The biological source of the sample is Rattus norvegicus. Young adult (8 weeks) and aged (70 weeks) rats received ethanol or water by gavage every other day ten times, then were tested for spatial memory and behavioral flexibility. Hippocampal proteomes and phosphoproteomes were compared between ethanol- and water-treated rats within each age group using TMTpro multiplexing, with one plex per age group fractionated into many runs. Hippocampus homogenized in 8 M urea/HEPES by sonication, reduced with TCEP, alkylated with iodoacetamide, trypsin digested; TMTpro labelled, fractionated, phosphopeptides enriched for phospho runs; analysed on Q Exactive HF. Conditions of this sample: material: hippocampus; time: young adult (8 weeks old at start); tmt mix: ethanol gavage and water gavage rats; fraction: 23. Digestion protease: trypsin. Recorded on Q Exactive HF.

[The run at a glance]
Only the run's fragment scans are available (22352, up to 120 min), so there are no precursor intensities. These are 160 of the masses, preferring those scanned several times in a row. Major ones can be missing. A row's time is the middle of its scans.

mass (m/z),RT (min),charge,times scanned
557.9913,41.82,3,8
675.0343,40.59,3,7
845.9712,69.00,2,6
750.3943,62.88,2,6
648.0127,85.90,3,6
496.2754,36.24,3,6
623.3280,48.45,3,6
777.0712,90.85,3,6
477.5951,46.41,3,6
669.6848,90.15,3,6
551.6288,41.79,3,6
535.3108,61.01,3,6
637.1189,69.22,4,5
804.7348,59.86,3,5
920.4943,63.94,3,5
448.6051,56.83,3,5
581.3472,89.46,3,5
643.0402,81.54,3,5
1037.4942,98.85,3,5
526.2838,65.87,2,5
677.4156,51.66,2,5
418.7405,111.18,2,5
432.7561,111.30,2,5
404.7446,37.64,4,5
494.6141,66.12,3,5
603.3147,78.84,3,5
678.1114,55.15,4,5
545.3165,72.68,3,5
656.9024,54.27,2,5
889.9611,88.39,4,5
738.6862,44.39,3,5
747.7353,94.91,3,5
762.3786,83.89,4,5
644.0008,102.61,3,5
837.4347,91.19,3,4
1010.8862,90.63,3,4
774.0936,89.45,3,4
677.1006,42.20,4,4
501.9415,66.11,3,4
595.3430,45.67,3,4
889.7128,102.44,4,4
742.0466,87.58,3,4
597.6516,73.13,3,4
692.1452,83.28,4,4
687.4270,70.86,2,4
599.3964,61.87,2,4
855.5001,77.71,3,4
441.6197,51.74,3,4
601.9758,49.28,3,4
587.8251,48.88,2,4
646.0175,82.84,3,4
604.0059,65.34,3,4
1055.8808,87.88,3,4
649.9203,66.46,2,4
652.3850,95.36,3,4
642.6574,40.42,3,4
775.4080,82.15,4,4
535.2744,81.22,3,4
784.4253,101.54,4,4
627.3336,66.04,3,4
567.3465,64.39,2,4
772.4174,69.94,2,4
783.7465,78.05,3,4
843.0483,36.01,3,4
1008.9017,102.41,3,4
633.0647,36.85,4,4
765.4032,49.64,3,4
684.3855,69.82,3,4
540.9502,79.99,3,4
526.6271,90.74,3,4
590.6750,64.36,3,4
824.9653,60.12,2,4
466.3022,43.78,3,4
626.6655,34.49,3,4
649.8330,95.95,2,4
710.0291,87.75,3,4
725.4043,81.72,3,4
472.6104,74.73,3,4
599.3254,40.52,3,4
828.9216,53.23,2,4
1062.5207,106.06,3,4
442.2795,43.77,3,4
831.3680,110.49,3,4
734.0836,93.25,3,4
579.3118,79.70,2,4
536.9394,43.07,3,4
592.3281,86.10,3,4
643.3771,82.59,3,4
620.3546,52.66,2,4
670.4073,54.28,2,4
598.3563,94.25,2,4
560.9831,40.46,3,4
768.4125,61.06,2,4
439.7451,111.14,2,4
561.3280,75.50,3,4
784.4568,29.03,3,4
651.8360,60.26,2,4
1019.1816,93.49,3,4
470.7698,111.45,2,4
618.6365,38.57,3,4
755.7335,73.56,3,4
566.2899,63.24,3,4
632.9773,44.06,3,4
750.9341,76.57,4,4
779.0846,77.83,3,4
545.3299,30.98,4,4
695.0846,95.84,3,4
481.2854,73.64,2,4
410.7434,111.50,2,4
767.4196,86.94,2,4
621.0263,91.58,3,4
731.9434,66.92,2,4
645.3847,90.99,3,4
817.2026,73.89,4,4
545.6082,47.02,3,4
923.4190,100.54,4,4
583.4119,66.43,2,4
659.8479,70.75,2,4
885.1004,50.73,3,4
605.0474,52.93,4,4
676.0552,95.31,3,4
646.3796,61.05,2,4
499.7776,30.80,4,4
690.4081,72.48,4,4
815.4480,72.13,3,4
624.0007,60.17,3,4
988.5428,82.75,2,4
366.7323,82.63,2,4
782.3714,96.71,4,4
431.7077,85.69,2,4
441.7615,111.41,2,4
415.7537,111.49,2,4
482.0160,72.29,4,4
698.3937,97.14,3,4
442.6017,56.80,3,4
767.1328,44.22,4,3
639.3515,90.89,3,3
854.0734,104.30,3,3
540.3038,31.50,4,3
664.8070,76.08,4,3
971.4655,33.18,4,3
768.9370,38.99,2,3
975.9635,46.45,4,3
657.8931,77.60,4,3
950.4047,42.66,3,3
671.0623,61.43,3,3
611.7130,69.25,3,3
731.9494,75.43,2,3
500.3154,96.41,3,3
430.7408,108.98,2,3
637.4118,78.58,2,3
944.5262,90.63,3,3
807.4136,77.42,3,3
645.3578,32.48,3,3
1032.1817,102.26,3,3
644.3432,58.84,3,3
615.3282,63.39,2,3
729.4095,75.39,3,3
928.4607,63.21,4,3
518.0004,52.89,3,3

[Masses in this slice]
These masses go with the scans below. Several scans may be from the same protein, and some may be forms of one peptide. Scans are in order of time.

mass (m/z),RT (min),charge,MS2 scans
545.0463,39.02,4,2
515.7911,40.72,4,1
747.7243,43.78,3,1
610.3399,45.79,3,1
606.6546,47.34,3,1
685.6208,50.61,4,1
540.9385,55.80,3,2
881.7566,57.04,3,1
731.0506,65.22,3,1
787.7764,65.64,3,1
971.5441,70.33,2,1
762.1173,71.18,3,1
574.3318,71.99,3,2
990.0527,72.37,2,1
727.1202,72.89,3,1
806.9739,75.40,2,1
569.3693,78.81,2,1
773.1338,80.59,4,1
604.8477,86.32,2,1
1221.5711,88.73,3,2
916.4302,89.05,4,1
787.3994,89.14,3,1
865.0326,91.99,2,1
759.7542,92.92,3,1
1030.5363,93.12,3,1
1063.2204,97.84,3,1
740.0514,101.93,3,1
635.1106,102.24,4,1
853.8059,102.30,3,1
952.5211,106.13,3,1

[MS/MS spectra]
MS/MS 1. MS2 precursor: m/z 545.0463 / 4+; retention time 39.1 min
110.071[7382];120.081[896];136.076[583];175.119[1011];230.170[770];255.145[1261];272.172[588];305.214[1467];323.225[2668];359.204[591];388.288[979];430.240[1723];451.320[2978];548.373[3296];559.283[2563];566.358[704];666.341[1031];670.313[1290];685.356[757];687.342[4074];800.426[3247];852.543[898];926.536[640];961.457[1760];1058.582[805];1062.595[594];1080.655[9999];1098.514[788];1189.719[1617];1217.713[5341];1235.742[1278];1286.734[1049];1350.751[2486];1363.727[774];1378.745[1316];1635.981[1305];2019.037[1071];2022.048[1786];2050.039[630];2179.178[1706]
Candidate peptides:
- [TMTpro]-DK[TMTpro]LDHC[Carbamidomethyl]LQEASPR, near certain, 99%
Protein: GH3 domain containing (Ghdc, D3ZX06)
Fragment annotation:
110.071: immonium H
175.119: y1
255.145: y2-NH3
272.172: y2
305.214: intact tag
359.204: y3
430.240: y4
559.283: y5
670.313: y6-NH3
687.342: y6
800.426: y7
852.543: b2
1080.655: b4
1189.719: a5
1217.713: b5

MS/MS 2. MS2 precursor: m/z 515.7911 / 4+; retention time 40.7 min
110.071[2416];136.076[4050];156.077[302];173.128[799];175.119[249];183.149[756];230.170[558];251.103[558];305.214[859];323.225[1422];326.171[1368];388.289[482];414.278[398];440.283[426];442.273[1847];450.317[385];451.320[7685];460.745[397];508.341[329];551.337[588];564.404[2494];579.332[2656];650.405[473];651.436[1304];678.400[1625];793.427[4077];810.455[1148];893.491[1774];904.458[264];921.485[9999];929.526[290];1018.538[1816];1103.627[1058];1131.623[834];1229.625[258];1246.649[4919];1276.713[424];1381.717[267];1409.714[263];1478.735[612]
Candidate peptides:
- [TMTpro]-HHVDQPIDYSLK[TMTpro], near certain, 99%
Protein: Adenomatous polyposis coli protein (Apc, P70478)
Fragment annotation:
110.071: immonium H
136.076: immonium Y
251.103: internal YS
305.214: intact tag
326.171: internal PID
414.278: a1
442.273: b1
451.320: y1
551.337: a2
564.404: y2
579.332: b2
650.405: a3
651.436: y3
678.400: b3
793.427: b4
893.491: a5
904.458: b5-NH3
921.485: b5
929.526: y5
1018.538: b6
1103.627: a7
1131.623: b7
1229.625: b8-NH3
1246.649: b8
1381.717: a9
1409.714: b9
1478.735: b10-H2O

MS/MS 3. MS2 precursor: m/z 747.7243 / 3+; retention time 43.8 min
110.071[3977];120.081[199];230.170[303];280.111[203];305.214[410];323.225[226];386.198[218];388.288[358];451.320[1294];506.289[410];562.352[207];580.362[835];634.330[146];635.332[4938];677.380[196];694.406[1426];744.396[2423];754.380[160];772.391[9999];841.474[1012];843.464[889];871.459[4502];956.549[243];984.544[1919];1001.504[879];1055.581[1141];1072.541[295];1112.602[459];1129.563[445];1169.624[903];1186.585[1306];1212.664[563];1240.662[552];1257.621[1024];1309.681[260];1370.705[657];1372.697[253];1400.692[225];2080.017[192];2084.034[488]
Candidate peptides:
- [TMTpro]-SNEHVLAGGAC[Carbamidomethyl]FNEK[TMTpro], near certain, 99%
Protein: Zinc finger FYVE domain-containing protein (Zfyve9, A6JYW0)
Fragment annotation:
110.071: immonium H
120.081: immonium F
305.214: intact tag
451.320: y1
506.289: b2
562.352: y2-H2O
580.362: y2
635.332: b3
677.380: y3-NH3
694.406: y3
744.396: a4
754.380: b4-H2O
772.391: b4
841.474: y4
843.464: a5
871.459: b5
956.549: a6
984.544: b6
1001.504: y5
1055.581: b7
1072.541: y6
1112.602: b8
1129.563: y7
1169.624: b9
1186.585: y8
1212.664: a10
1240.662: b10
1257.621: y9
1370.705: y10
1372.697: a11
1400.692: b11

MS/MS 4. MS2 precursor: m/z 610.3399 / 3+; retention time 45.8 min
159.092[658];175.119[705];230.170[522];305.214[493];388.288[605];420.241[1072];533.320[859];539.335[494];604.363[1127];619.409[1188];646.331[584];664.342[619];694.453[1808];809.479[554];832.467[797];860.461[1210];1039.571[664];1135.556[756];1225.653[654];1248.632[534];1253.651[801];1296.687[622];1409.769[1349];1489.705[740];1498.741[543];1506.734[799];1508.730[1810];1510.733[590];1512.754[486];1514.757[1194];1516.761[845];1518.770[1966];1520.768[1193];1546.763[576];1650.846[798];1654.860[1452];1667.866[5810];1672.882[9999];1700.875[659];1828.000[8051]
Candidate peptides:
- [TMTpro]-DIAWTEDSK[TMTpro]R, near certain, 99%
Protein: WD repeat-containing protein 1 (Wdr1, Q5RKI0)
Fragment annotation:
159.092: immonium W
175.119: y1
305.214: intact tag
420.241: b1
533.320: b2
604.363: b3
694.453: y3
809.479: y4
1039.571: y6
1135.556: b7
1225.653: y7
1296.687: y8
1409.769: y9

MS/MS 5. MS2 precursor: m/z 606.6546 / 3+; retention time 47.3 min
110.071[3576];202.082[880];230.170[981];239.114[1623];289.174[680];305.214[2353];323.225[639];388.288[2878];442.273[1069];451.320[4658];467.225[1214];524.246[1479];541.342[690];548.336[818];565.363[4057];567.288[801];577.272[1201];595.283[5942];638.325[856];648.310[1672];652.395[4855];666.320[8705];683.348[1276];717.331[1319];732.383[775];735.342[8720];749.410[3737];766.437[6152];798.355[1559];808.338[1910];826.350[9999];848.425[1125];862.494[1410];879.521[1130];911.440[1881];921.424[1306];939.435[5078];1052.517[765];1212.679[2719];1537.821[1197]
Candidate peptides:
- HTLDGAAC[Carbamidomethyl]LLNSNK[TMTpro], near certain, 99%
Protein: MOB-like protein phocein (Mob4, Q9QYW3)
Fragment annotation:
110.071: immonium H
202.082: internal NS
239.114: b2
305.214: intact tag
451.320: y1
467.225: b4
524.246: b5
548.336: y2-NH3
565.363: y2
567.288: a6
577.272: b6-H2O
595.283: b6
638.325: a7
648.310: b7-H2O
652.395: y3
666.320: b7
749.410: y4-NH3
766.437: y4
798.355: a8
808.338: b8-H2O
826.350: b8
862.494: y5-NH3
879.521: y5
911.440: a9
921.424: b9-H2O
939.435: b9
1052.517: b10

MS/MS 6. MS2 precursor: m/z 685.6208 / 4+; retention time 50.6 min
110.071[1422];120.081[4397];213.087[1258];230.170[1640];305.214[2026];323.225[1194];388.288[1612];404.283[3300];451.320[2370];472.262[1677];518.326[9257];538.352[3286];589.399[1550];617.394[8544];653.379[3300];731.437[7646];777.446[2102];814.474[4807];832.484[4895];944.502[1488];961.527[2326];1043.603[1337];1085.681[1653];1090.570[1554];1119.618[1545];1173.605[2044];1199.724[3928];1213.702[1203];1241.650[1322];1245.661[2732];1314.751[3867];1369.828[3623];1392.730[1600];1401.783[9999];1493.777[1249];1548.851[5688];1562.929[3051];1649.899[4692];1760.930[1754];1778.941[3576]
Candidate peptides:
- [TMTpro]-VNVNTEETFSDNK[TMTpro]DSK[TMTpro], near certain, 99%
Protein: Adenomatous polyposis coli protein (Apc, P70478)
Fragment annotation:
120.081: immonium F
305.214: intact tag
404.283: b1
451.320: y1
518.326: b2
538.352: y2
589.399: a3
617.394: b3
653.379: y3
731.437: b4
814.474: b5-H2O
832.484: b5
944.502: b6-NH3
961.527: b6
1085.681: y4
1090.570: b7
1173.605: b8-H2O
1199.724: y5
1314.751: y6
1401.783: y7
1548.851: y8
1649.899: y9
1760.930: y10-H2O
1778.941: y10

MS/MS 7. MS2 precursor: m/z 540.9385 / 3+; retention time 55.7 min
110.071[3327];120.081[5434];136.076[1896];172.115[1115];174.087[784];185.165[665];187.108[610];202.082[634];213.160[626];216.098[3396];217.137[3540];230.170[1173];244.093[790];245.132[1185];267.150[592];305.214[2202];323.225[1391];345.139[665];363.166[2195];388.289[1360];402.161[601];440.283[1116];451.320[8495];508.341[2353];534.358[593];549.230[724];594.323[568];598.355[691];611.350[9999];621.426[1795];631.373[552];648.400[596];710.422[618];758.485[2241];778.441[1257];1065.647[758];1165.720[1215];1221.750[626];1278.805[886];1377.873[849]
Candidate peptides:
- TNFFGTQDVC[Carbamidomethyl]K[TMTpro], near certain, 99%
Protein: Carbonyl reductase [NADPH] 1 (Cbr1, P47727)
Fragment annotation:
120.081: immonium F
216.098: b2
244.093: internal QD
305.214: intact tag
345.139: internal TQD
363.166: b3
402.161: internal GTQD
451.320: y1
594.323: y2-NH3
611.350: y2
710.422: y3

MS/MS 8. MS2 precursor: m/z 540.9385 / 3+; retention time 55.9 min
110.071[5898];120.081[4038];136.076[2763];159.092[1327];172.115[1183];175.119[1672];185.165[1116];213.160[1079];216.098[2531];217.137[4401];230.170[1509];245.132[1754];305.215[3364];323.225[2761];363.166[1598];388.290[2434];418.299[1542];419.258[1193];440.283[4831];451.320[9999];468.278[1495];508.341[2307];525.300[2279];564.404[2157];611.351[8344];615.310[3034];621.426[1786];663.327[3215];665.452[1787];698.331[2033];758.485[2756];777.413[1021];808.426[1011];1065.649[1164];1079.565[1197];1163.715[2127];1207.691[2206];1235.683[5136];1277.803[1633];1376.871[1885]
Same precursor as scan 7 and at about the same time. Shared peaks include scan 7's b2, b3, y1 and y2.
Candidate peptides:
- TNFFGTQDVC[Carbamidomethyl]K[TMTpro], likely, 70%
- another sequence or form, long shot, 30%
Protein: Carbonyl reductase [NADPH] 1 (Cbr1, P47727), if the peptide is right
Fragment annotation:
120.081: immonium F
216.098: b2
305.215: intact tag
363.166: b3
451.320: y1
611.351: y2
808.426: y4-NH3

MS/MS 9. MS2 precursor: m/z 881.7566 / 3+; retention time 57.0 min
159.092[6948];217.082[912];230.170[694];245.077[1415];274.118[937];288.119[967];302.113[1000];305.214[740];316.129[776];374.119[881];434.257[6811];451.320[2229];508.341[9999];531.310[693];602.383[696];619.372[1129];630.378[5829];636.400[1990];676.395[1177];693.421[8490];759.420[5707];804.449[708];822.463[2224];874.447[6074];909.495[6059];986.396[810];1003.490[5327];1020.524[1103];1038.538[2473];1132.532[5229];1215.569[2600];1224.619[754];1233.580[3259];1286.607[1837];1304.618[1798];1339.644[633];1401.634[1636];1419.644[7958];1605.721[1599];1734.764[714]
Candidate peptides:
- [TMTpro]-EPVEDEETADWESEGQGK[TMTpro], near certain, 99%
Protein: Uncharacterized protein C6orf47 homolog (G4, Q6MG51)
Fragment annotation:
159.092: immonium W
217.082: internal ES
245.077: internal ED
274.118: internal DW-CO
288.119: internal TAD
302.113: internal DW
305.214: intact tag
316.129: internal WE
374.119: internal EDE
434.257: b1
451.320: y1
508.341: y2
531.310: b2
602.383: a3
619.372: y3-NH3
630.378: b3
636.400: y3
676.395: y4-NH3
693.421: y4
759.420: b4
804.449: y5-H2O
822.463: y5
874.447: b5
909.495: y6
1003.490: b6
1020.524: y7-H2O
1038.538: y7
1132.532: b7
1215.569: b8-H2O
1224.619: y8
1233.580: b8
1286.607: b9-H2O
1304.618: b9
1339.644: y9
1401.634: b10-H2O
1419.644: b10
1605.721: b11
1734.764: b12

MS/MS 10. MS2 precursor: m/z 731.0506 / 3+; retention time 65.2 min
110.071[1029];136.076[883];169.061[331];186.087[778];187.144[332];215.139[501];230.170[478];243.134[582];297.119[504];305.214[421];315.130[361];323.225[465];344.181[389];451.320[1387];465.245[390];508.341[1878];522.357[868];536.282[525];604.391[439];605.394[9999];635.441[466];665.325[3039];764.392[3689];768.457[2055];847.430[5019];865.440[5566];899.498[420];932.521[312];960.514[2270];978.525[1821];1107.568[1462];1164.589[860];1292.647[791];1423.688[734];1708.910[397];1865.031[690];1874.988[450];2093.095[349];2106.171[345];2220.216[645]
Candidate peptides:
- [TMTpro]-C[Carbamidomethyl]AEVTLEGQMYPGK[TMTpro], near certain, 99%
Protein: LRP chaperone MESD (Mesd, Q5U2R7)
Fragment annotation:
136.076: immonium Y
186.087: internal GQ
187.144: internal TL-CO
215.139: internal TL
243.134: internal LE
297.119: internal EGQ-H2O
305.214: intact tag
315.130: internal EGQ
344.181: internal TLE
451.320: y1
465.245: b1
508.341: y2
536.282: b2
605.394: y3
665.325: b3
764.392: b4
768.457: y4
847.430: b5-H2O
865.440: b5
899.498: y5
960.514: b6-H2O
978.525: b6
1107.568: b7
1164.589: b8
1292.647: b9
1423.688: b10

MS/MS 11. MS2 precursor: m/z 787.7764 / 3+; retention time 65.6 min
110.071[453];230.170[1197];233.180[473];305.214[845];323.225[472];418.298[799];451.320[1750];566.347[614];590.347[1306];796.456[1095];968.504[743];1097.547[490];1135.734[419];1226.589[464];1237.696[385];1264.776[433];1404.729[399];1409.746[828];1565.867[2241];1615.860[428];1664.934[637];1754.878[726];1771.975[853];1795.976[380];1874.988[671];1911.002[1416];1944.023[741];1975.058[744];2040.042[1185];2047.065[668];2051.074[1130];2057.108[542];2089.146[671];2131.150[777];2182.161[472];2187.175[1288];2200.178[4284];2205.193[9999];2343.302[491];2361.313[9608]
Candidate peptides:
- [TMTpro]-LGDLK[TMTpro]EEGDVMDK[TMTpro], near certain, 99%
Protein: Pumilio homolog 1 (Pum1, A6ISP6)
Fragment annotation:
305.214: intact tag
418.298: b1
451.320: y1
566.347: y2
590.347: b3
796.456: y4
968.504: y6
1097.547: y7
1135.734: b5
1226.589: y8
1264.776: b6
1565.867: b9
1664.934: b10
1771.975: y10
1795.976: b11
1911.002: b12
1944.023: y12
2361.313: precursor

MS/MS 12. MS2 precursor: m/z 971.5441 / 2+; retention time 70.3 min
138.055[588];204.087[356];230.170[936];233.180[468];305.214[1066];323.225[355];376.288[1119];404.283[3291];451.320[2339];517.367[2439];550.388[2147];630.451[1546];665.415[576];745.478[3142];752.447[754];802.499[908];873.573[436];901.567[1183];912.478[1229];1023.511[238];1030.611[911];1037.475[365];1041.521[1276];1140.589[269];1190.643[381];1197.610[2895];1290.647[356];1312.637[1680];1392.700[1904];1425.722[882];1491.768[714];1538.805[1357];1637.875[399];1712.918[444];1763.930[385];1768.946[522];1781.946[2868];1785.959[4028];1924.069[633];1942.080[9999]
Candidate peptides:
- [TMTpro]-VLIDGVEC[Carbamidomethyl]SDVK[TMTpro], near certain, 99%
Protein: Phosphofurin acidic cluster sorting protein 2 (Pacs2, D3ZJG4)
Fragment annotation:
305.214: intact tag
376.288: a1
404.283: b1
451.320: y1
517.367: b2
550.388: y2
630.451: b3
665.415: y3
745.478: b4
752.447: y4
802.499: b5
873.573: a6
901.567: b6
912.478: y5
1023.511: y6-H2O
1030.611: b7
1041.521: y6
1140.589: y7
1190.643: b8
1197.610: y8
1312.637: y9
1392.700: b10
1425.722: y10
1491.768: b11
1538.805: y11
1942.080: precursor

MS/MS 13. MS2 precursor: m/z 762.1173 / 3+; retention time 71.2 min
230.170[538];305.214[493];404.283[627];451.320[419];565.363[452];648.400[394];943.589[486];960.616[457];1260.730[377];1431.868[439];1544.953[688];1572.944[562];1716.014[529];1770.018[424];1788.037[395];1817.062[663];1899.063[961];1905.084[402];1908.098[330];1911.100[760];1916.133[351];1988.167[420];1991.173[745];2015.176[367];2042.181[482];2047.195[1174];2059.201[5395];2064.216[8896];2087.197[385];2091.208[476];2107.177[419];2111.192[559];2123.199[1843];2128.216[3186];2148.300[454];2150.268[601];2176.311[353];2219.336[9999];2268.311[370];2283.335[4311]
Candidate peptides:
- [TMTpro]-VSVTIRPGMTLLM[Oxidation]NK[TMTpro], likely, 80%
- [TMTpro]-VSVTIRPGM[Oxidation]TLLMNK[TMTpro], long shot, 5%
Localization is not certain.
Protein: D-dopachrome decarboxylase (Ddt, P80254)
Fragment annotation (first sequence):
305.214: intact tag
404.283: b1
451.320: y1
565.363: y2
648.400: y3-CH4SO
943.589: b6-NH3
960.616: b6
1260.730: y9-CH4SO
1544.953: a12
1572.944: b12
1770.018: b14-CH4SO
1817.062: y14-CH4SO

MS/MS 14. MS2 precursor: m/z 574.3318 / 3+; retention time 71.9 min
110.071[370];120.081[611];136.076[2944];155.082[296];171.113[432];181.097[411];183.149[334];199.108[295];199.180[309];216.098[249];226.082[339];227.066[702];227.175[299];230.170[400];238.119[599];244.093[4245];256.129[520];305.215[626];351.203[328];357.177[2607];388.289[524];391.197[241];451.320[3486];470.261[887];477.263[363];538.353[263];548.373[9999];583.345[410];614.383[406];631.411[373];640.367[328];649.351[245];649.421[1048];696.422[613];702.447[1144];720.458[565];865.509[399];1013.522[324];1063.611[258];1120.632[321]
Candidate peptides:
- DQLLLGPTYATPK[TMTpro], near certain, 99%
Protein: Trifunctional enzyme subunit beta, mitochondrial (Hadhb, Q60587)
Fragment annotation:
136.076: immonium Y
155.082: internal GP
171.113: internal LG
181.097: internal PT-H2O
199.108: internal PT
199.180: internal LL-CO
216.098: a2
226.082: b2-H2O
227.066: b2-NH3
227.175: internal LL
238.119: internal GPT-H2O
244.093: b2
256.129: internal GPT
305.215: intact tag
357.177: b3
451.320: y1
470.261: b4
548.373: y2
583.345: b5
631.411: y3-H2O
640.367: b6
649.421: y3
702.447: y4-H2O
720.458: y4
865.509: y5-H2O
1063.611: y7-H2O
1120.632: y8-H2O

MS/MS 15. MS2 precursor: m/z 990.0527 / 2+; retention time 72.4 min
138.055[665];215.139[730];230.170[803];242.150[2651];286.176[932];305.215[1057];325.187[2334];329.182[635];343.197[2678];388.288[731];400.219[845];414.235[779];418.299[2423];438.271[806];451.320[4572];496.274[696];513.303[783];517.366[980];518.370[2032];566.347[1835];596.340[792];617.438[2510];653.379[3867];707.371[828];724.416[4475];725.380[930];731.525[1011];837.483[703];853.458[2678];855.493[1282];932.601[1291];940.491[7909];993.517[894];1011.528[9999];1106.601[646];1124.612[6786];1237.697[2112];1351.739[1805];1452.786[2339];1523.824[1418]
Candidate peptides:
- LQTLATNLLASEASDK[TMTpro], near certain, 99%
Protein: WD repeat-containing protein 7 (Wdr7, Q9ERH3)
Fragment annotation:
215.139: internal TL
242.150: b2
286.176: internal TLA
305.215: intact tag
325.187: b3-H2O
329.182: internal TNL
343.197: b3
400.219: internal LATN
414.235: internal QTLA
438.271: b4-H2O
451.320: y1
566.347: y2
653.379: y3
724.416: y4
725.380: b7-NH3
837.483: b8-H2O
853.458: y5
855.493: b8
940.491: y6
993.517: y7-H2O
1011.528: y7
1106.601: y8-H2O
1124.612: y8
1237.697: y9
1351.739: y10
1452.786: y11
1523.824: y12

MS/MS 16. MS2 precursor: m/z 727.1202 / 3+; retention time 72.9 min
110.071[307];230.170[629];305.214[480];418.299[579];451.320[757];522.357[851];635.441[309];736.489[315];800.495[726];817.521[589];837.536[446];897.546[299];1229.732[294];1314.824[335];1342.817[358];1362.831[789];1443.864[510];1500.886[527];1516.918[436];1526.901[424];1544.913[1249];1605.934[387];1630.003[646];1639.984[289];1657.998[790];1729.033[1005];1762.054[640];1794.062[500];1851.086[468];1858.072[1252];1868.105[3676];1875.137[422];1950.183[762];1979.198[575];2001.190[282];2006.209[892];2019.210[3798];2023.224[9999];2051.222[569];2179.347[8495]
Candidate peptides:
- [TMTpro]-IATARPPAFITTIAK[TMTpro], near certain, 99%
Protein: WD repeat-containing protein 7 (Wdr7, Q9ERH3)
Fragment annotation:
305.214: intact tag
418.299: b1
451.320: y1
522.357: y2
635.441: y3
736.489: y4
800.495: b5-NH3
817.521: b5
837.536: y5
897.546: b6-NH3
1229.732: b9
1314.824: a10
1342.817: b10
1362.831: y10
1443.864: b11
1516.918: a12
1526.901: b12-H2O
1544.913: b12
1630.003: a13
1639.984: b13-H2O
1657.998: b13
1729.033: b14
1762.054: y14
2179.347: precursor

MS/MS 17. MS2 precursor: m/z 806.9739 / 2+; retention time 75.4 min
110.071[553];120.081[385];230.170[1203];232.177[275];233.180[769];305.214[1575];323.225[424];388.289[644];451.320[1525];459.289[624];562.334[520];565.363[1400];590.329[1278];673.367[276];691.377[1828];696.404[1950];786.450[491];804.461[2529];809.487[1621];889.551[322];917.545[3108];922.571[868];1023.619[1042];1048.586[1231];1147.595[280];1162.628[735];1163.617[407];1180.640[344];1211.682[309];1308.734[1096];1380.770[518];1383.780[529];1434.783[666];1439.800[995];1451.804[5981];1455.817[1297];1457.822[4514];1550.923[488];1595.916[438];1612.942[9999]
Candidate peptides:
- [TMTpro]-PGMTLLMNK[TMTpro], near certain, 99%
Protein: D-dopachrome decarboxylase (Ddt, P80254)
Fragment annotation:
305.214: intact tag
451.320: y1
459.289: b2
562.334: a3
565.363: y2
590.329: b3
673.367: b4-H2O
691.377: b4
696.404: y3
786.450: b5-H2O
804.461: b5
809.487: y4
889.551: a6
917.545: b6
922.571: y5
1023.619: y6
1048.586: b7
1162.628: b8
1211.682: y8
1612.942: precursor

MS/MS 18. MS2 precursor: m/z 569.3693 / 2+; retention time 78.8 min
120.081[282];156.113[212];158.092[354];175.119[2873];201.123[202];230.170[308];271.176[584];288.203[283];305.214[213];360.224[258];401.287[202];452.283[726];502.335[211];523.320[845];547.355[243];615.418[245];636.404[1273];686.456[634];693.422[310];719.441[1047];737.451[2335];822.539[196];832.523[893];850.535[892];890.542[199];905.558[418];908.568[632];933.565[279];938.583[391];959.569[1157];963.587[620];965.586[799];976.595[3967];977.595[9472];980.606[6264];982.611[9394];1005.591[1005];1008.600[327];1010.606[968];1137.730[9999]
Candidate peptides:
- [TMTpro]-FALTIIR, very likely, 85%
- [TMTpro]-FALTLLR, long shot, 15%
I/L variants: identical fragment masses.
Protein: Fructose-2,6-bisphosphatase TIGAR (Tigar, A0A0G2K8S8)
Fragment annotation (first sequence):
120.081: immonium F
158.092: y1-NH3
175.119: y1
271.176: y2-NH3
288.203: y2
305.214: intact tag
401.287: y3
452.283: b1
502.335: y4
523.320: b2
615.418: y5
636.404: b3
686.456: y6
719.441: b4-H2O
737.451: b4
822.539: a5
832.523: b5-H2O
850.535: b5
1137.730: precursor

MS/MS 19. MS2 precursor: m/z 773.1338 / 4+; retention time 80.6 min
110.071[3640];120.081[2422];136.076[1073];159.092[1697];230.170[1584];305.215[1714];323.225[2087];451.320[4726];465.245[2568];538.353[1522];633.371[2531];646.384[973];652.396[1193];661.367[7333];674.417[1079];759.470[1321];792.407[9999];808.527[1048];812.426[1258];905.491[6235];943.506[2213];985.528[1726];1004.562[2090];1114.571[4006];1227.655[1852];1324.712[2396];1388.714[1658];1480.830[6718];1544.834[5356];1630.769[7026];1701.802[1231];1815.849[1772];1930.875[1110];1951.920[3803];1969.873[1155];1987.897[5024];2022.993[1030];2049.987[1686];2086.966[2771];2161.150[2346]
Candidate peptides: unknown

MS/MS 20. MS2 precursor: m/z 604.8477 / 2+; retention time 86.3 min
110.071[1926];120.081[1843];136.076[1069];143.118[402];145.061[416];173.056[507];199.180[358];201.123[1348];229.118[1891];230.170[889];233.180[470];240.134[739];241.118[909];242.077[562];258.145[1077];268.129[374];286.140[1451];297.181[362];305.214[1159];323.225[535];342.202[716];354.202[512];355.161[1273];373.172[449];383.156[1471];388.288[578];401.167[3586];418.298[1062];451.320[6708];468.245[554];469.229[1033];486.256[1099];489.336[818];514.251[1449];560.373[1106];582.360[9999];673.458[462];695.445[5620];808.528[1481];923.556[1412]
Candidate peptides:
- [Acetyl]-SVPSTLMK[TMTpro], toss-up, 55%
- another sequence or form, toss-up, 45%
Protein: Microfibrillar-associated protein 1A like 1 (Mfap1al1, A0A8I5ZMN0), if the peptide is right
Fragment annotation:
201.123: a2
229.118: b2
268.129: internal PST-H2O
286.140: internal PST
305.214: intact tag
451.320: y1
486.256: a5
514.251: b5
582.360: y2
695.445: y3

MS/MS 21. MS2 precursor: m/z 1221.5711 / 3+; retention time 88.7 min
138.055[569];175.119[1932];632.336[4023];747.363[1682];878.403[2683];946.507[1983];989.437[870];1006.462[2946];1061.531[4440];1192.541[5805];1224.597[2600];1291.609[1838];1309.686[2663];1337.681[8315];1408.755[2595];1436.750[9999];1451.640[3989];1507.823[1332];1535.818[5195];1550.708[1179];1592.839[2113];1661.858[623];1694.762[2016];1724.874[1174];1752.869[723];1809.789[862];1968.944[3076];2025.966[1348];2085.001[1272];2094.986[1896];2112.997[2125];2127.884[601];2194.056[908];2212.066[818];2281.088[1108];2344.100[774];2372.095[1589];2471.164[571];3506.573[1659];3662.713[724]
Candidate peptides:
- [TMTpro]-WRPSDDYLVVGC[Carbamidomethyl]TDGSVC[Carbamidomethyl]VWQMDTGALDR, near certain, 98%
Protein: WD repeat-containing protein 7 (Wdr7, Q9ERH3)
Fragment annotation:
175.119: y1
632.336: y6
747.363: y7
878.403: y8
946.507: b5
989.437: y9-NH3
1006.462: y9
1061.531: b6
1192.541: y10
1224.597: b7
1291.609: y11
1309.686: a8
1337.681: b8
1408.755: a9
1436.750: b9
1451.640: y12
1507.823: a10
1535.818: b10
1550.708: y13
1592.839: b11
1694.762: y15
1724.874: a12
1752.869: b12
1809.789: y16
1968.944: b14
2025.966: b15
2085.001: a16
2094.986: b16-H2O
2112.997: b16
2127.884: y19
2194.056: b17-H2O
2212.066: b17
2344.100: a18
2372.095: b18
2471.164: b19
3662.713: precursor

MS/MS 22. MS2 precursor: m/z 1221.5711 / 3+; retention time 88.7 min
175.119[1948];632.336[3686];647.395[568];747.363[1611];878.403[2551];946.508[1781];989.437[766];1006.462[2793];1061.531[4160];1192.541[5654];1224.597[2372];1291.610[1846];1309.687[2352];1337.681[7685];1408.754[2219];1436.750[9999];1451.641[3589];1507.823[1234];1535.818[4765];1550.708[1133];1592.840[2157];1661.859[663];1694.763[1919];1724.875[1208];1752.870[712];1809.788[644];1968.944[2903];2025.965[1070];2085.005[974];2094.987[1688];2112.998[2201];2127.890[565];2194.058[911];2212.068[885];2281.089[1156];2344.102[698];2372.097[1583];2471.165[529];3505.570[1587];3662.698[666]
Same precursor as scan 21 and at about the same time. Shared peaks include that scan's y9, y10, y11, y12, y13, y15, y16 and y19.
Candidate peptides:
- [TMTpro]-WRPSDDYLVVGC[Carbamidomethyl]TDGSVC[Carbamidomethyl]VWQMDTGALDR, near certain, 98%
Protein: WD repeat-containing protein 7 (Wdr7, Q9ERH3)
Fragment annotation:
175.119: y1
632.336: y6
647.395: b2
747.363: y7
878.403: y8
946.508: b5
989.437: y9-NH3
1006.462: y9
1061.531: b6
1192.541: y10
1224.597: b7
1291.610: y11
1309.687: a8
1337.681: b8
1408.754: a9
1436.750: b9
1451.641: y12
1507.823: a10
1535.818: b10
1550.708: y13
1592.840: b11
1694.763: y15
1724.875: a12
1752.870: b12
1809.788: y16
1968.944: b14
2025.965: b15
2085.005: a16
2094.987: b16-H2O
2112.998: b16
2127.890: y19
2194.058: b17-H2O
2212.068: b17
2344.102: a18
2372.097: b18
2471.165: b19
3662.698: precursor

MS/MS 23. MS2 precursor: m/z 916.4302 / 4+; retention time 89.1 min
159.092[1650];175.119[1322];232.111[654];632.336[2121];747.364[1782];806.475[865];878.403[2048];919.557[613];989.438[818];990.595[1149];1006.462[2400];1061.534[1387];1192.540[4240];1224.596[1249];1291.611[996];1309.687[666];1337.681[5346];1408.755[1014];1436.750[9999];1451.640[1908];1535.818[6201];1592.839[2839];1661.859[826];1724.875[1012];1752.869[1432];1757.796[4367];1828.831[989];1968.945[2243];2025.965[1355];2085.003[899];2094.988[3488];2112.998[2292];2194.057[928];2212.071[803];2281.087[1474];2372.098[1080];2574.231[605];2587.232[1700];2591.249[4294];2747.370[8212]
Same neutral mass as scan 21, in a different charge state and at about the same time. Recurring here: that scan's y1, y6, y7, y8, y9, y10, y11 and y12.
Candidate peptides:
- [TMTpro]-WRPSDDYLVVGC[Carbamidomethyl]TDGSVC[Carbamidomethyl]VWQMDTGALDR, near certain, 98%
Protein: WD repeat-containing protein 7 (Wdr7, Q9ERH3)
Fragment annotation:
159.092: immonium W
175.119: y1
632.336: y6
747.364: y7
878.403: y8
989.438: y9-NH3
1006.462: y9
1061.534: b6
1192.540: y10
1224.596: b7
1291.611: y11
1309.687: a8
1337.681: b8
1408.755: a9
1436.750: b9
1451.640: y12
1535.818: b10
1592.839: b11
1724.875: a12
1752.869: b12
1968.945: b14
2025.965: b15
2085.003: a16
2094.988: b16-H2O
2112.998: b16
2194.057: b17-H2O
2212.071: b17
2372.098: b18

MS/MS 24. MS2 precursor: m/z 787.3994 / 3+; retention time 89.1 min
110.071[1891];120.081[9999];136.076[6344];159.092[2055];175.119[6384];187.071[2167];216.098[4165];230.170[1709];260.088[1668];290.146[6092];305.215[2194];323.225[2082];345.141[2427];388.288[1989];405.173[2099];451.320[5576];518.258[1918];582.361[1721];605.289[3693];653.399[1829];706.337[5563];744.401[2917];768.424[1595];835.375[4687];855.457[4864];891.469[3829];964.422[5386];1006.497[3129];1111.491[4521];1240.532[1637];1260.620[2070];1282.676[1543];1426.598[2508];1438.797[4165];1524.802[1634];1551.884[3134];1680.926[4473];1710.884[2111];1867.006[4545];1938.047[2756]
Candidate peptides:
- DGSYAWEIK[TMTpro]DFLVNQDR, near certain, 99%
Protein: LRP chaperone MESD (Mesd, Q5U2R7)
Fragment annotation:
120.081: immonium F
136.076: immonium Y
159.092: immonium W
175.119: y1
260.088: b3
290.146: y2
305.215: intact tag
744.401: y6
891.469: y7
1006.497: y8
1438.797: y9
1551.884: y10
1680.926: y11
1867.006: y12
1938.047: y13

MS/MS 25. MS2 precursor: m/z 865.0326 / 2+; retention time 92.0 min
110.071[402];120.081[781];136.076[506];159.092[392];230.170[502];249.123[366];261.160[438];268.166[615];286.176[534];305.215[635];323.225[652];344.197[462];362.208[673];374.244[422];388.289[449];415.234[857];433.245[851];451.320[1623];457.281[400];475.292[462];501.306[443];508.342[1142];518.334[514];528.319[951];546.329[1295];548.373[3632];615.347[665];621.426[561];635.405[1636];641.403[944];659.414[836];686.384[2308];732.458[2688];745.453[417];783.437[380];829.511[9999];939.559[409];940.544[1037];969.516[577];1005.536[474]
Candidate peptides:
- ALTFLLLQPPSPK[TMTpro], near certain, 99%
Protein: WD repeat-containing protein 7 (Wdr7, Q9ERH3)
Fragment annotation:
120.081: immonium F
249.123: internal TF
261.160: internal FL
268.166: b3-H2O
286.176: b3
305.215: intact tag
344.197: internal LTF-H2O
362.208: internal LTF
374.244: internal FLL
415.234: b4-H2O
433.245: b4
451.320: y1
475.292: internal LTFL
518.334: a5
528.319: b5-H2O
546.329: b5
548.373: y2
635.405: y3
641.403: b6-H2O
659.414: b6
732.458: y4
829.511: y5
939.559: y6-H2O
940.544: y6-NH3

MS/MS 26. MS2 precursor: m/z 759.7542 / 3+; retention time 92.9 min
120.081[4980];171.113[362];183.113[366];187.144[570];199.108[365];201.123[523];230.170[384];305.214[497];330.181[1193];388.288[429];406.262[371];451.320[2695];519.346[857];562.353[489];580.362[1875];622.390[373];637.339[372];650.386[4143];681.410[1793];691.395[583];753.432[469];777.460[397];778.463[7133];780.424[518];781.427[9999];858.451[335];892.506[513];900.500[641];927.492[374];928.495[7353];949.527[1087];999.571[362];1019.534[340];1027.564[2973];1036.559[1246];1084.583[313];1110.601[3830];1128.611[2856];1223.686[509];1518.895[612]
Candidate peptides:
- [TMTpro]-TLMMFVTISGNPTEK[TMTpro], near certain, 99%
Protein: LRP chaperone MESD (Mesd, Q5U2R7)
Fragment annotation:
120.081: immonium F
171.113: internal PT-CO
183.113: internal VT-H2O
199.108: internal PT
201.123: internal VT
305.214: intact tag
406.262: b1
451.320: y1
519.346: b2
562.353: y2-H2O
580.362: y2
622.390: a3
650.386: b3
681.410: y3
753.432: a4
778.463: y4
781.427: b4
892.506: y5
900.500: a5
927.492: y14-H2O++
928.495: b5
949.527: y6
999.571: a6
1019.534: y7-NH3
1027.564: b6
1036.559: y7
1110.601: b7-H2O
1128.611: b7
1223.686: b8-H2O

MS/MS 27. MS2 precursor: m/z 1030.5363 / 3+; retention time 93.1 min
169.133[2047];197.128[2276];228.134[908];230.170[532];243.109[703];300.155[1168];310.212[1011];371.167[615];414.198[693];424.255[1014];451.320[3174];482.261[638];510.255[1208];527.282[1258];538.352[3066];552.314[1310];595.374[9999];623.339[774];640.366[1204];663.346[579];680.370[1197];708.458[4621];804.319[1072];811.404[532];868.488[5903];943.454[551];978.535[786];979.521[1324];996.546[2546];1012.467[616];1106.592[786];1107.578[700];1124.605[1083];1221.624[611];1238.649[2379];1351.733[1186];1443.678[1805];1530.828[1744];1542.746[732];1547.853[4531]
Candidate peptides:
- LGELNIGMDSLGNEVPVLNQQC[Carbamidomethyl]LGSK[TMTpro], near certain, 99%
Protein: WD repeat domain 47 (Wdr47, G3V9M3)
Fragment annotation:
169.133: internal VP-CO
197.128: internal VP
228.134: internal LN
243.109: internal NQ
300.155: b3
310.212: internal PVL
371.167: internal NQQ
414.198: internal GELN
424.255: internal PVLN
451.320: y1
510.255: b5-NH3
527.282: b5
538.352: y2
552.314: internal PVLNQ
595.374: y3
623.339: b6-NH3
640.366: b6
680.370: internal PVLNQQ
708.458: y4
811.404: b8-NH3
868.488: y5
943.454: b9
978.535: y6-H2O
979.521: y6-NH3
996.546: y6
1012.467: b10-H2O
1106.592: y7-H2O
1107.578: y7-NH3
1124.605: y7
1221.624: y8-NH3
1238.649: y8
1351.733: y9
1443.678: b14
1530.828: y11-NH3
1542.746: b15
1547.853: y11

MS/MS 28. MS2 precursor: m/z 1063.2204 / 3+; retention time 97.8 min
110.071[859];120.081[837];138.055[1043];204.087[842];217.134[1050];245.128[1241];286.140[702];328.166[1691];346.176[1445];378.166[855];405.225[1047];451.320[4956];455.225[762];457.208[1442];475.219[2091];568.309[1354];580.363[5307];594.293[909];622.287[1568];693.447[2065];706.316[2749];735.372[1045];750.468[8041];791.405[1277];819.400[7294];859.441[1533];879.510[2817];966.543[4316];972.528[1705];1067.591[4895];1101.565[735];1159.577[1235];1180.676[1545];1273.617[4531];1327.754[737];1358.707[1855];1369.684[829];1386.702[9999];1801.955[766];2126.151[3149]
Candidate peptides:
- DGIEPGHIPGSVNIPFTEFLTSEGLEK[TMTpro], near certain, 99%
Protein: 3-mercaptopyruvate sulfurtransferase (Mpst, P97532)
Fragment annotation:
110.071: immonium H
120.081: immonium F
217.134: internal PF-CO
245.128: internal PF
286.140: b3
328.166: internal PFT-H2O
346.176: internal PFT
378.166: internal FTE
405.225: internal PGHI
451.320: y1
455.225: internal PGSVN
475.219: internal PFTE
568.309: internal PGSVNI
580.363: y2
622.287: internal PFTEF
693.447: y3
706.316: b7
735.372: internal PFTEFL
750.468: y4
791.405: a8
819.400: b8
879.510: y5
966.543: y6
1067.591: y7
1159.577: b12
1180.676: y8
1273.617: b13
1327.754: y9
1358.707: a14
1369.684: b14-NH3
1386.702: b14
1801.955: y13

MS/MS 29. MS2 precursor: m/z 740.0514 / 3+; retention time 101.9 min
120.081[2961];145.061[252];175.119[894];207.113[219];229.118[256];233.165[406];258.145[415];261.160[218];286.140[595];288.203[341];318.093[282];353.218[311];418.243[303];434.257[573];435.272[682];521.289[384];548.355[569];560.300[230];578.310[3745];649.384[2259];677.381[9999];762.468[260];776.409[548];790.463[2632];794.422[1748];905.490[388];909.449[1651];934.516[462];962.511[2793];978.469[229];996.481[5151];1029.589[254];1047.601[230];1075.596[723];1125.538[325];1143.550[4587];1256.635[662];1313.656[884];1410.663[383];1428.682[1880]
Candidate peptides:
- [TMTpro]-ESGVIN[Deamidated]GLFSDDMLFLR, near certain, 99%
Protein: WD repeat domain 47 (Wdr47, G3V9M3)
Fragment annotation:
120.081: immonium F
145.061: internal SG
175.119: y1
229.118: internal IN[Deamidated]
233.165: internal LF-CO
261.160: internal LF
286.140: internal IN[Deamidated]G
288.203: y2
318.093: internal SDD
418.243: y3-NH3
434.257: b1
435.272: y3
521.289: b2
548.355: y4
560.300: b3-H2O
578.310: b3
649.384: a4
677.381: b4
762.468: a5
776.409: y6-H2O
790.463: b5
794.422: y6
905.490: b6
909.449: y7
934.516: a7
962.511: b7
978.469: y8-H2O
996.481: y8
1047.601: a8
1075.596: b8
1125.538: y9-H2O
1143.550: y9
1256.635: y10
1313.656: y11
1410.663: y12-H2O
1428.682: y12

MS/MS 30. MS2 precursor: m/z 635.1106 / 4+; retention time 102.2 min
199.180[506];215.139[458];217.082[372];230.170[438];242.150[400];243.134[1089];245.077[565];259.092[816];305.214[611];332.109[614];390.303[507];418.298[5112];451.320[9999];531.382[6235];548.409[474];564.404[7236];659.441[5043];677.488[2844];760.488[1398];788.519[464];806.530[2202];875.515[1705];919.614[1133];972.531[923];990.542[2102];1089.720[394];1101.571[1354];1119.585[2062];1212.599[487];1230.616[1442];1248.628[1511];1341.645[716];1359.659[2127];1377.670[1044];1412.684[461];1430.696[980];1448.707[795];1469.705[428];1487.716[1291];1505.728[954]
Candidate peptides:
- [TMTpro]-LLQTDDEEEAGLLELLK[TMTpro], near certain, 99%
Protein: Exportin-2 (Cse1l, A0ABK0L107)
Fragment annotation:
215.139: internal LE-CO
217.082: internal TD
242.150: internal LQ
243.134: internal LE
245.077: internal DE
259.092: internal EE
305.214: intact tag
332.109: internal TDD
390.303: a1
418.298: b1
451.320: y1
531.382: b2
564.404: y2
659.441: b3
677.488: y3
760.488: b4
788.519: y4-H2O
806.530: y4
875.515: b5
919.614: y5
972.531: b6-H2O
990.542: b6
1089.720: y7
1101.571: b7-H2O
1119.585: b7
1230.616: b8-H2O
1248.628: b8
1359.659: b9-H2O
1377.670: b9
1430.696: b10-H2O
1448.707: b10
1487.716: b11-H2O
1505.728: b11

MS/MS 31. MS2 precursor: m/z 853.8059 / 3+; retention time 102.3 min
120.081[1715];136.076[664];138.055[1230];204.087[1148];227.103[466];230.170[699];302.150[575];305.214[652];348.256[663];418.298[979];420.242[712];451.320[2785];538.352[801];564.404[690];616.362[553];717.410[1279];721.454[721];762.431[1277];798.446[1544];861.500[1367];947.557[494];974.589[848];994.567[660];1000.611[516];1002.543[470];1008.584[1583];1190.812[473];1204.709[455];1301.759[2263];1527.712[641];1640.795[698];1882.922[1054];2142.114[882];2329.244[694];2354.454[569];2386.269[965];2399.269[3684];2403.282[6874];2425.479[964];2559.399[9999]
Candidate peptides:
- [TMTpro]-LLQTDDEEEAGLLELLK[TMTpro] with a sodium ion in place of a proton (+21.982 Da) (unlocalised), toss-up, 40%
- another sequence or form, toss-up, 60%
Protein: Exportin-2 (Cse1l, A0ABK0L107), if the peptide is right
Fragment annotation:
305.214: intact tag
418.298: b1
451.320: y1
564.404: y2
1527.712: b11
1640.795: b12
1882.922: b14
2142.114: y16
2559.399: precursor

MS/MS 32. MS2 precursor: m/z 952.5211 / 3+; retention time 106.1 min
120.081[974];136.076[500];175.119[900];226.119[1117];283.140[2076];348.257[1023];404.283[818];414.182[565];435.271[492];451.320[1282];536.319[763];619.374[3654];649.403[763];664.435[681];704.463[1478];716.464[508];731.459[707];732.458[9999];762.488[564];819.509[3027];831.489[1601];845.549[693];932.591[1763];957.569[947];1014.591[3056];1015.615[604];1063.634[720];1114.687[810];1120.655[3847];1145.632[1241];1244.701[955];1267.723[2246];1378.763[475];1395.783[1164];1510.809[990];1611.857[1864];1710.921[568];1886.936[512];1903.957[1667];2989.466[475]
Candidate peptides:
- [TMTpro]-VTNIPQGMVTDQFGMIGLLTFIR, near certain, 99%
Protein: CCR4-NOT transcription complex, subunit 2 (Cnot2, A0A8I5Y9U2)
Fragment annotation:
120.081: immonium F
175.119: y1
226.119: internal PQ
283.140: internal PQG
404.283: b1
414.182: internal PQGM
435.271: y3
536.319: y4
619.374: b3
649.403: y5
704.463: a4
732.458: b4
762.488: y6
819.509: y7
932.591: y8
957.569: b6
1014.591: b7
1063.634: y9
1120.655: y10
1145.632: b8
1244.701: b9
1267.723: y11
1378.763: y12-NH3
1395.783: y12
1510.809: y13
1611.857: y14
1710.921: y15

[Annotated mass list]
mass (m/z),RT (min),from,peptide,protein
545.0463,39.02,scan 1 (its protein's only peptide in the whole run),[TMTpro]-DK[TMTpro]LDHC[Carbamidomethyl]LQEASPR,Ghdc (rests on one peptide)
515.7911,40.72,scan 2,[TMTpro]-HHVDQPIDYSLK[TMTpro],Apc
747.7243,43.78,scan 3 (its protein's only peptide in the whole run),[TMTpro]-SNEHVLAGGAC[Carbamidomethyl]FNEK[TMTpro],Zfyve9 (rests on one peptide)
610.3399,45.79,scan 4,[TMTpro]-DIAWTEDSK[TMTpro]R,Wdr1
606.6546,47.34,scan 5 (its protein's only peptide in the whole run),HTLDGAAC[Carbamidomethyl]LLNSNK[TMTpro],Mob4 (rests on one peptide)
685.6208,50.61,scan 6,[TMTpro]-VNVNTEETFSDNK[TMTpro]DSK[TMTpro],Apc
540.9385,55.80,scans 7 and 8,TNFFGTQDVC[Carbamidomethyl]K[TMTpro],Cbr1
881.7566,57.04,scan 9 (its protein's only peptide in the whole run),[TMTpro]-EPVEDEETADWESEGQGK[TMTpro],G4 (rests on one peptide)
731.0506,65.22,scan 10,[TMTpro]-C[Carbamidomethyl]AEVTLEGQMYPGK[TMTpro],Mesd
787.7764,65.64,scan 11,[TMTpro]-LGDLK[TMTpro]EEGDVMDK[TMTpro],Pum1
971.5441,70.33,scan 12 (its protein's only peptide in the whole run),[TMTpro]-VLIDGVEC[Carbamidomethyl]SDVK[TMTpro],Pacs2 (rests on one peptide)
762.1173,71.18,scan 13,[TMTpro]-VSVTIRPGMTLLM[Oxidation]NK[TMTpro] (site uncertain),Ddt
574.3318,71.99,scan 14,DQLLLGPTYATPK[TMTpro],Hadhb
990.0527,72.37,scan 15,LQTLATNLLASEASDK[TMTpro],Wdr7
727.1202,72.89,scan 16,[TMTpro]-IATARPPAFITTIAK[TMTpro],Wdr7
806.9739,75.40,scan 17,[TMTpro]-PGMTLLMNK[TMTpro],Ddt
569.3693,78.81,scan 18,[TMTpro]-FALTIIR,Tigar
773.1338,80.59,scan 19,not assigned,-
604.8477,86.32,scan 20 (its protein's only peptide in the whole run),[Acetyl]-SVPSTLMK[TMTpro] (uncertain),"Mfap1al1, if the peptide is right (rests on one peptide)"
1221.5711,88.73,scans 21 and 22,[TMTpro]-WRPSDDYLVVGC[Carbamidomethyl]TDGSVC[Carbamidomethyl]VWQMDTGALDR,Wdr7
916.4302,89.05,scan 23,[TMTpro]-WRPSDDYLVVGC[Carbamidomethyl]TDGSVC[Carbamidomethyl]VWQMDTGALDR,Wdr7
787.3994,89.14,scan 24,DGSYAWEIK[TMTpro]DFLVNQDR,Mesd
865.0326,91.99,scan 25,ALTFLLLQPPSPK[TMTpro],Wdr7
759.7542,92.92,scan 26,[TMTpro]-TLMMFVTISGNPTEK[TMTpro],Mesd
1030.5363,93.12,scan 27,LGELNIGMDSLGNEVPVLNQQC[Carbamidomethyl]LGSK[TMTpro],Wdr47
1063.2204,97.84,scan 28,DGIEPGHIPGSVNIPFTEFLTSEGLEK[TMTpro],Mpst
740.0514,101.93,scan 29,[TMTpro]-ESGVIN[Deamidated]GLFSDDMLFLR,Wdr47
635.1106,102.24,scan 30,[TMTpro]-LLQTDDEEEAGLLELLK[TMTpro],Cse1l
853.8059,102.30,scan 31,[TMTpro]-LLQTDDEEEAGLLELLK[TMTpro] with a sodium ion in place of a proton (+21.982 Da) (unlocalised) (only a guess),"Cse1l, if the peptide is right"
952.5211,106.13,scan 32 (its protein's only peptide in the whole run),[TMTpro]-VTNIPQGMVTDQFGMIGLLTFIR,Cnot2 (rests on one peptide)

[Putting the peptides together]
- Scans 2 and 6: 2 peptides of Adenomatous polyposis coli protein (Apc, P70478). These scans cover residues 1169-1180 and 1795-1810 of its 2842 residues.
- Scans 10, 24 and 26: 3 peptides of LRP chaperone MESD (Mesd, Q5U2R7). These scans cover residues 104-118 and 154-184 of its 224 residues.
- Scans 13 and 17: 2 peptides of D-dopachrome decarboxylase (Ddt, P80254). These scans cover residues 38-52 of its 118 residues.
- Scans 15, 16, 21, 22, 23 and 25: 4 peptides of WD repeat-containing protein 7 (Wdr7, Q9ERH3). These scans cover residues 568-596, 648-663, 1176-1188 and 1260-1274 of its 1488 residues.
- Scans 27 and 29: 2 peptides of WD repeat domain 47 (Wdr47, G3V9M3). These scans cover residues 37-53 and 492-517 of its 928 residues.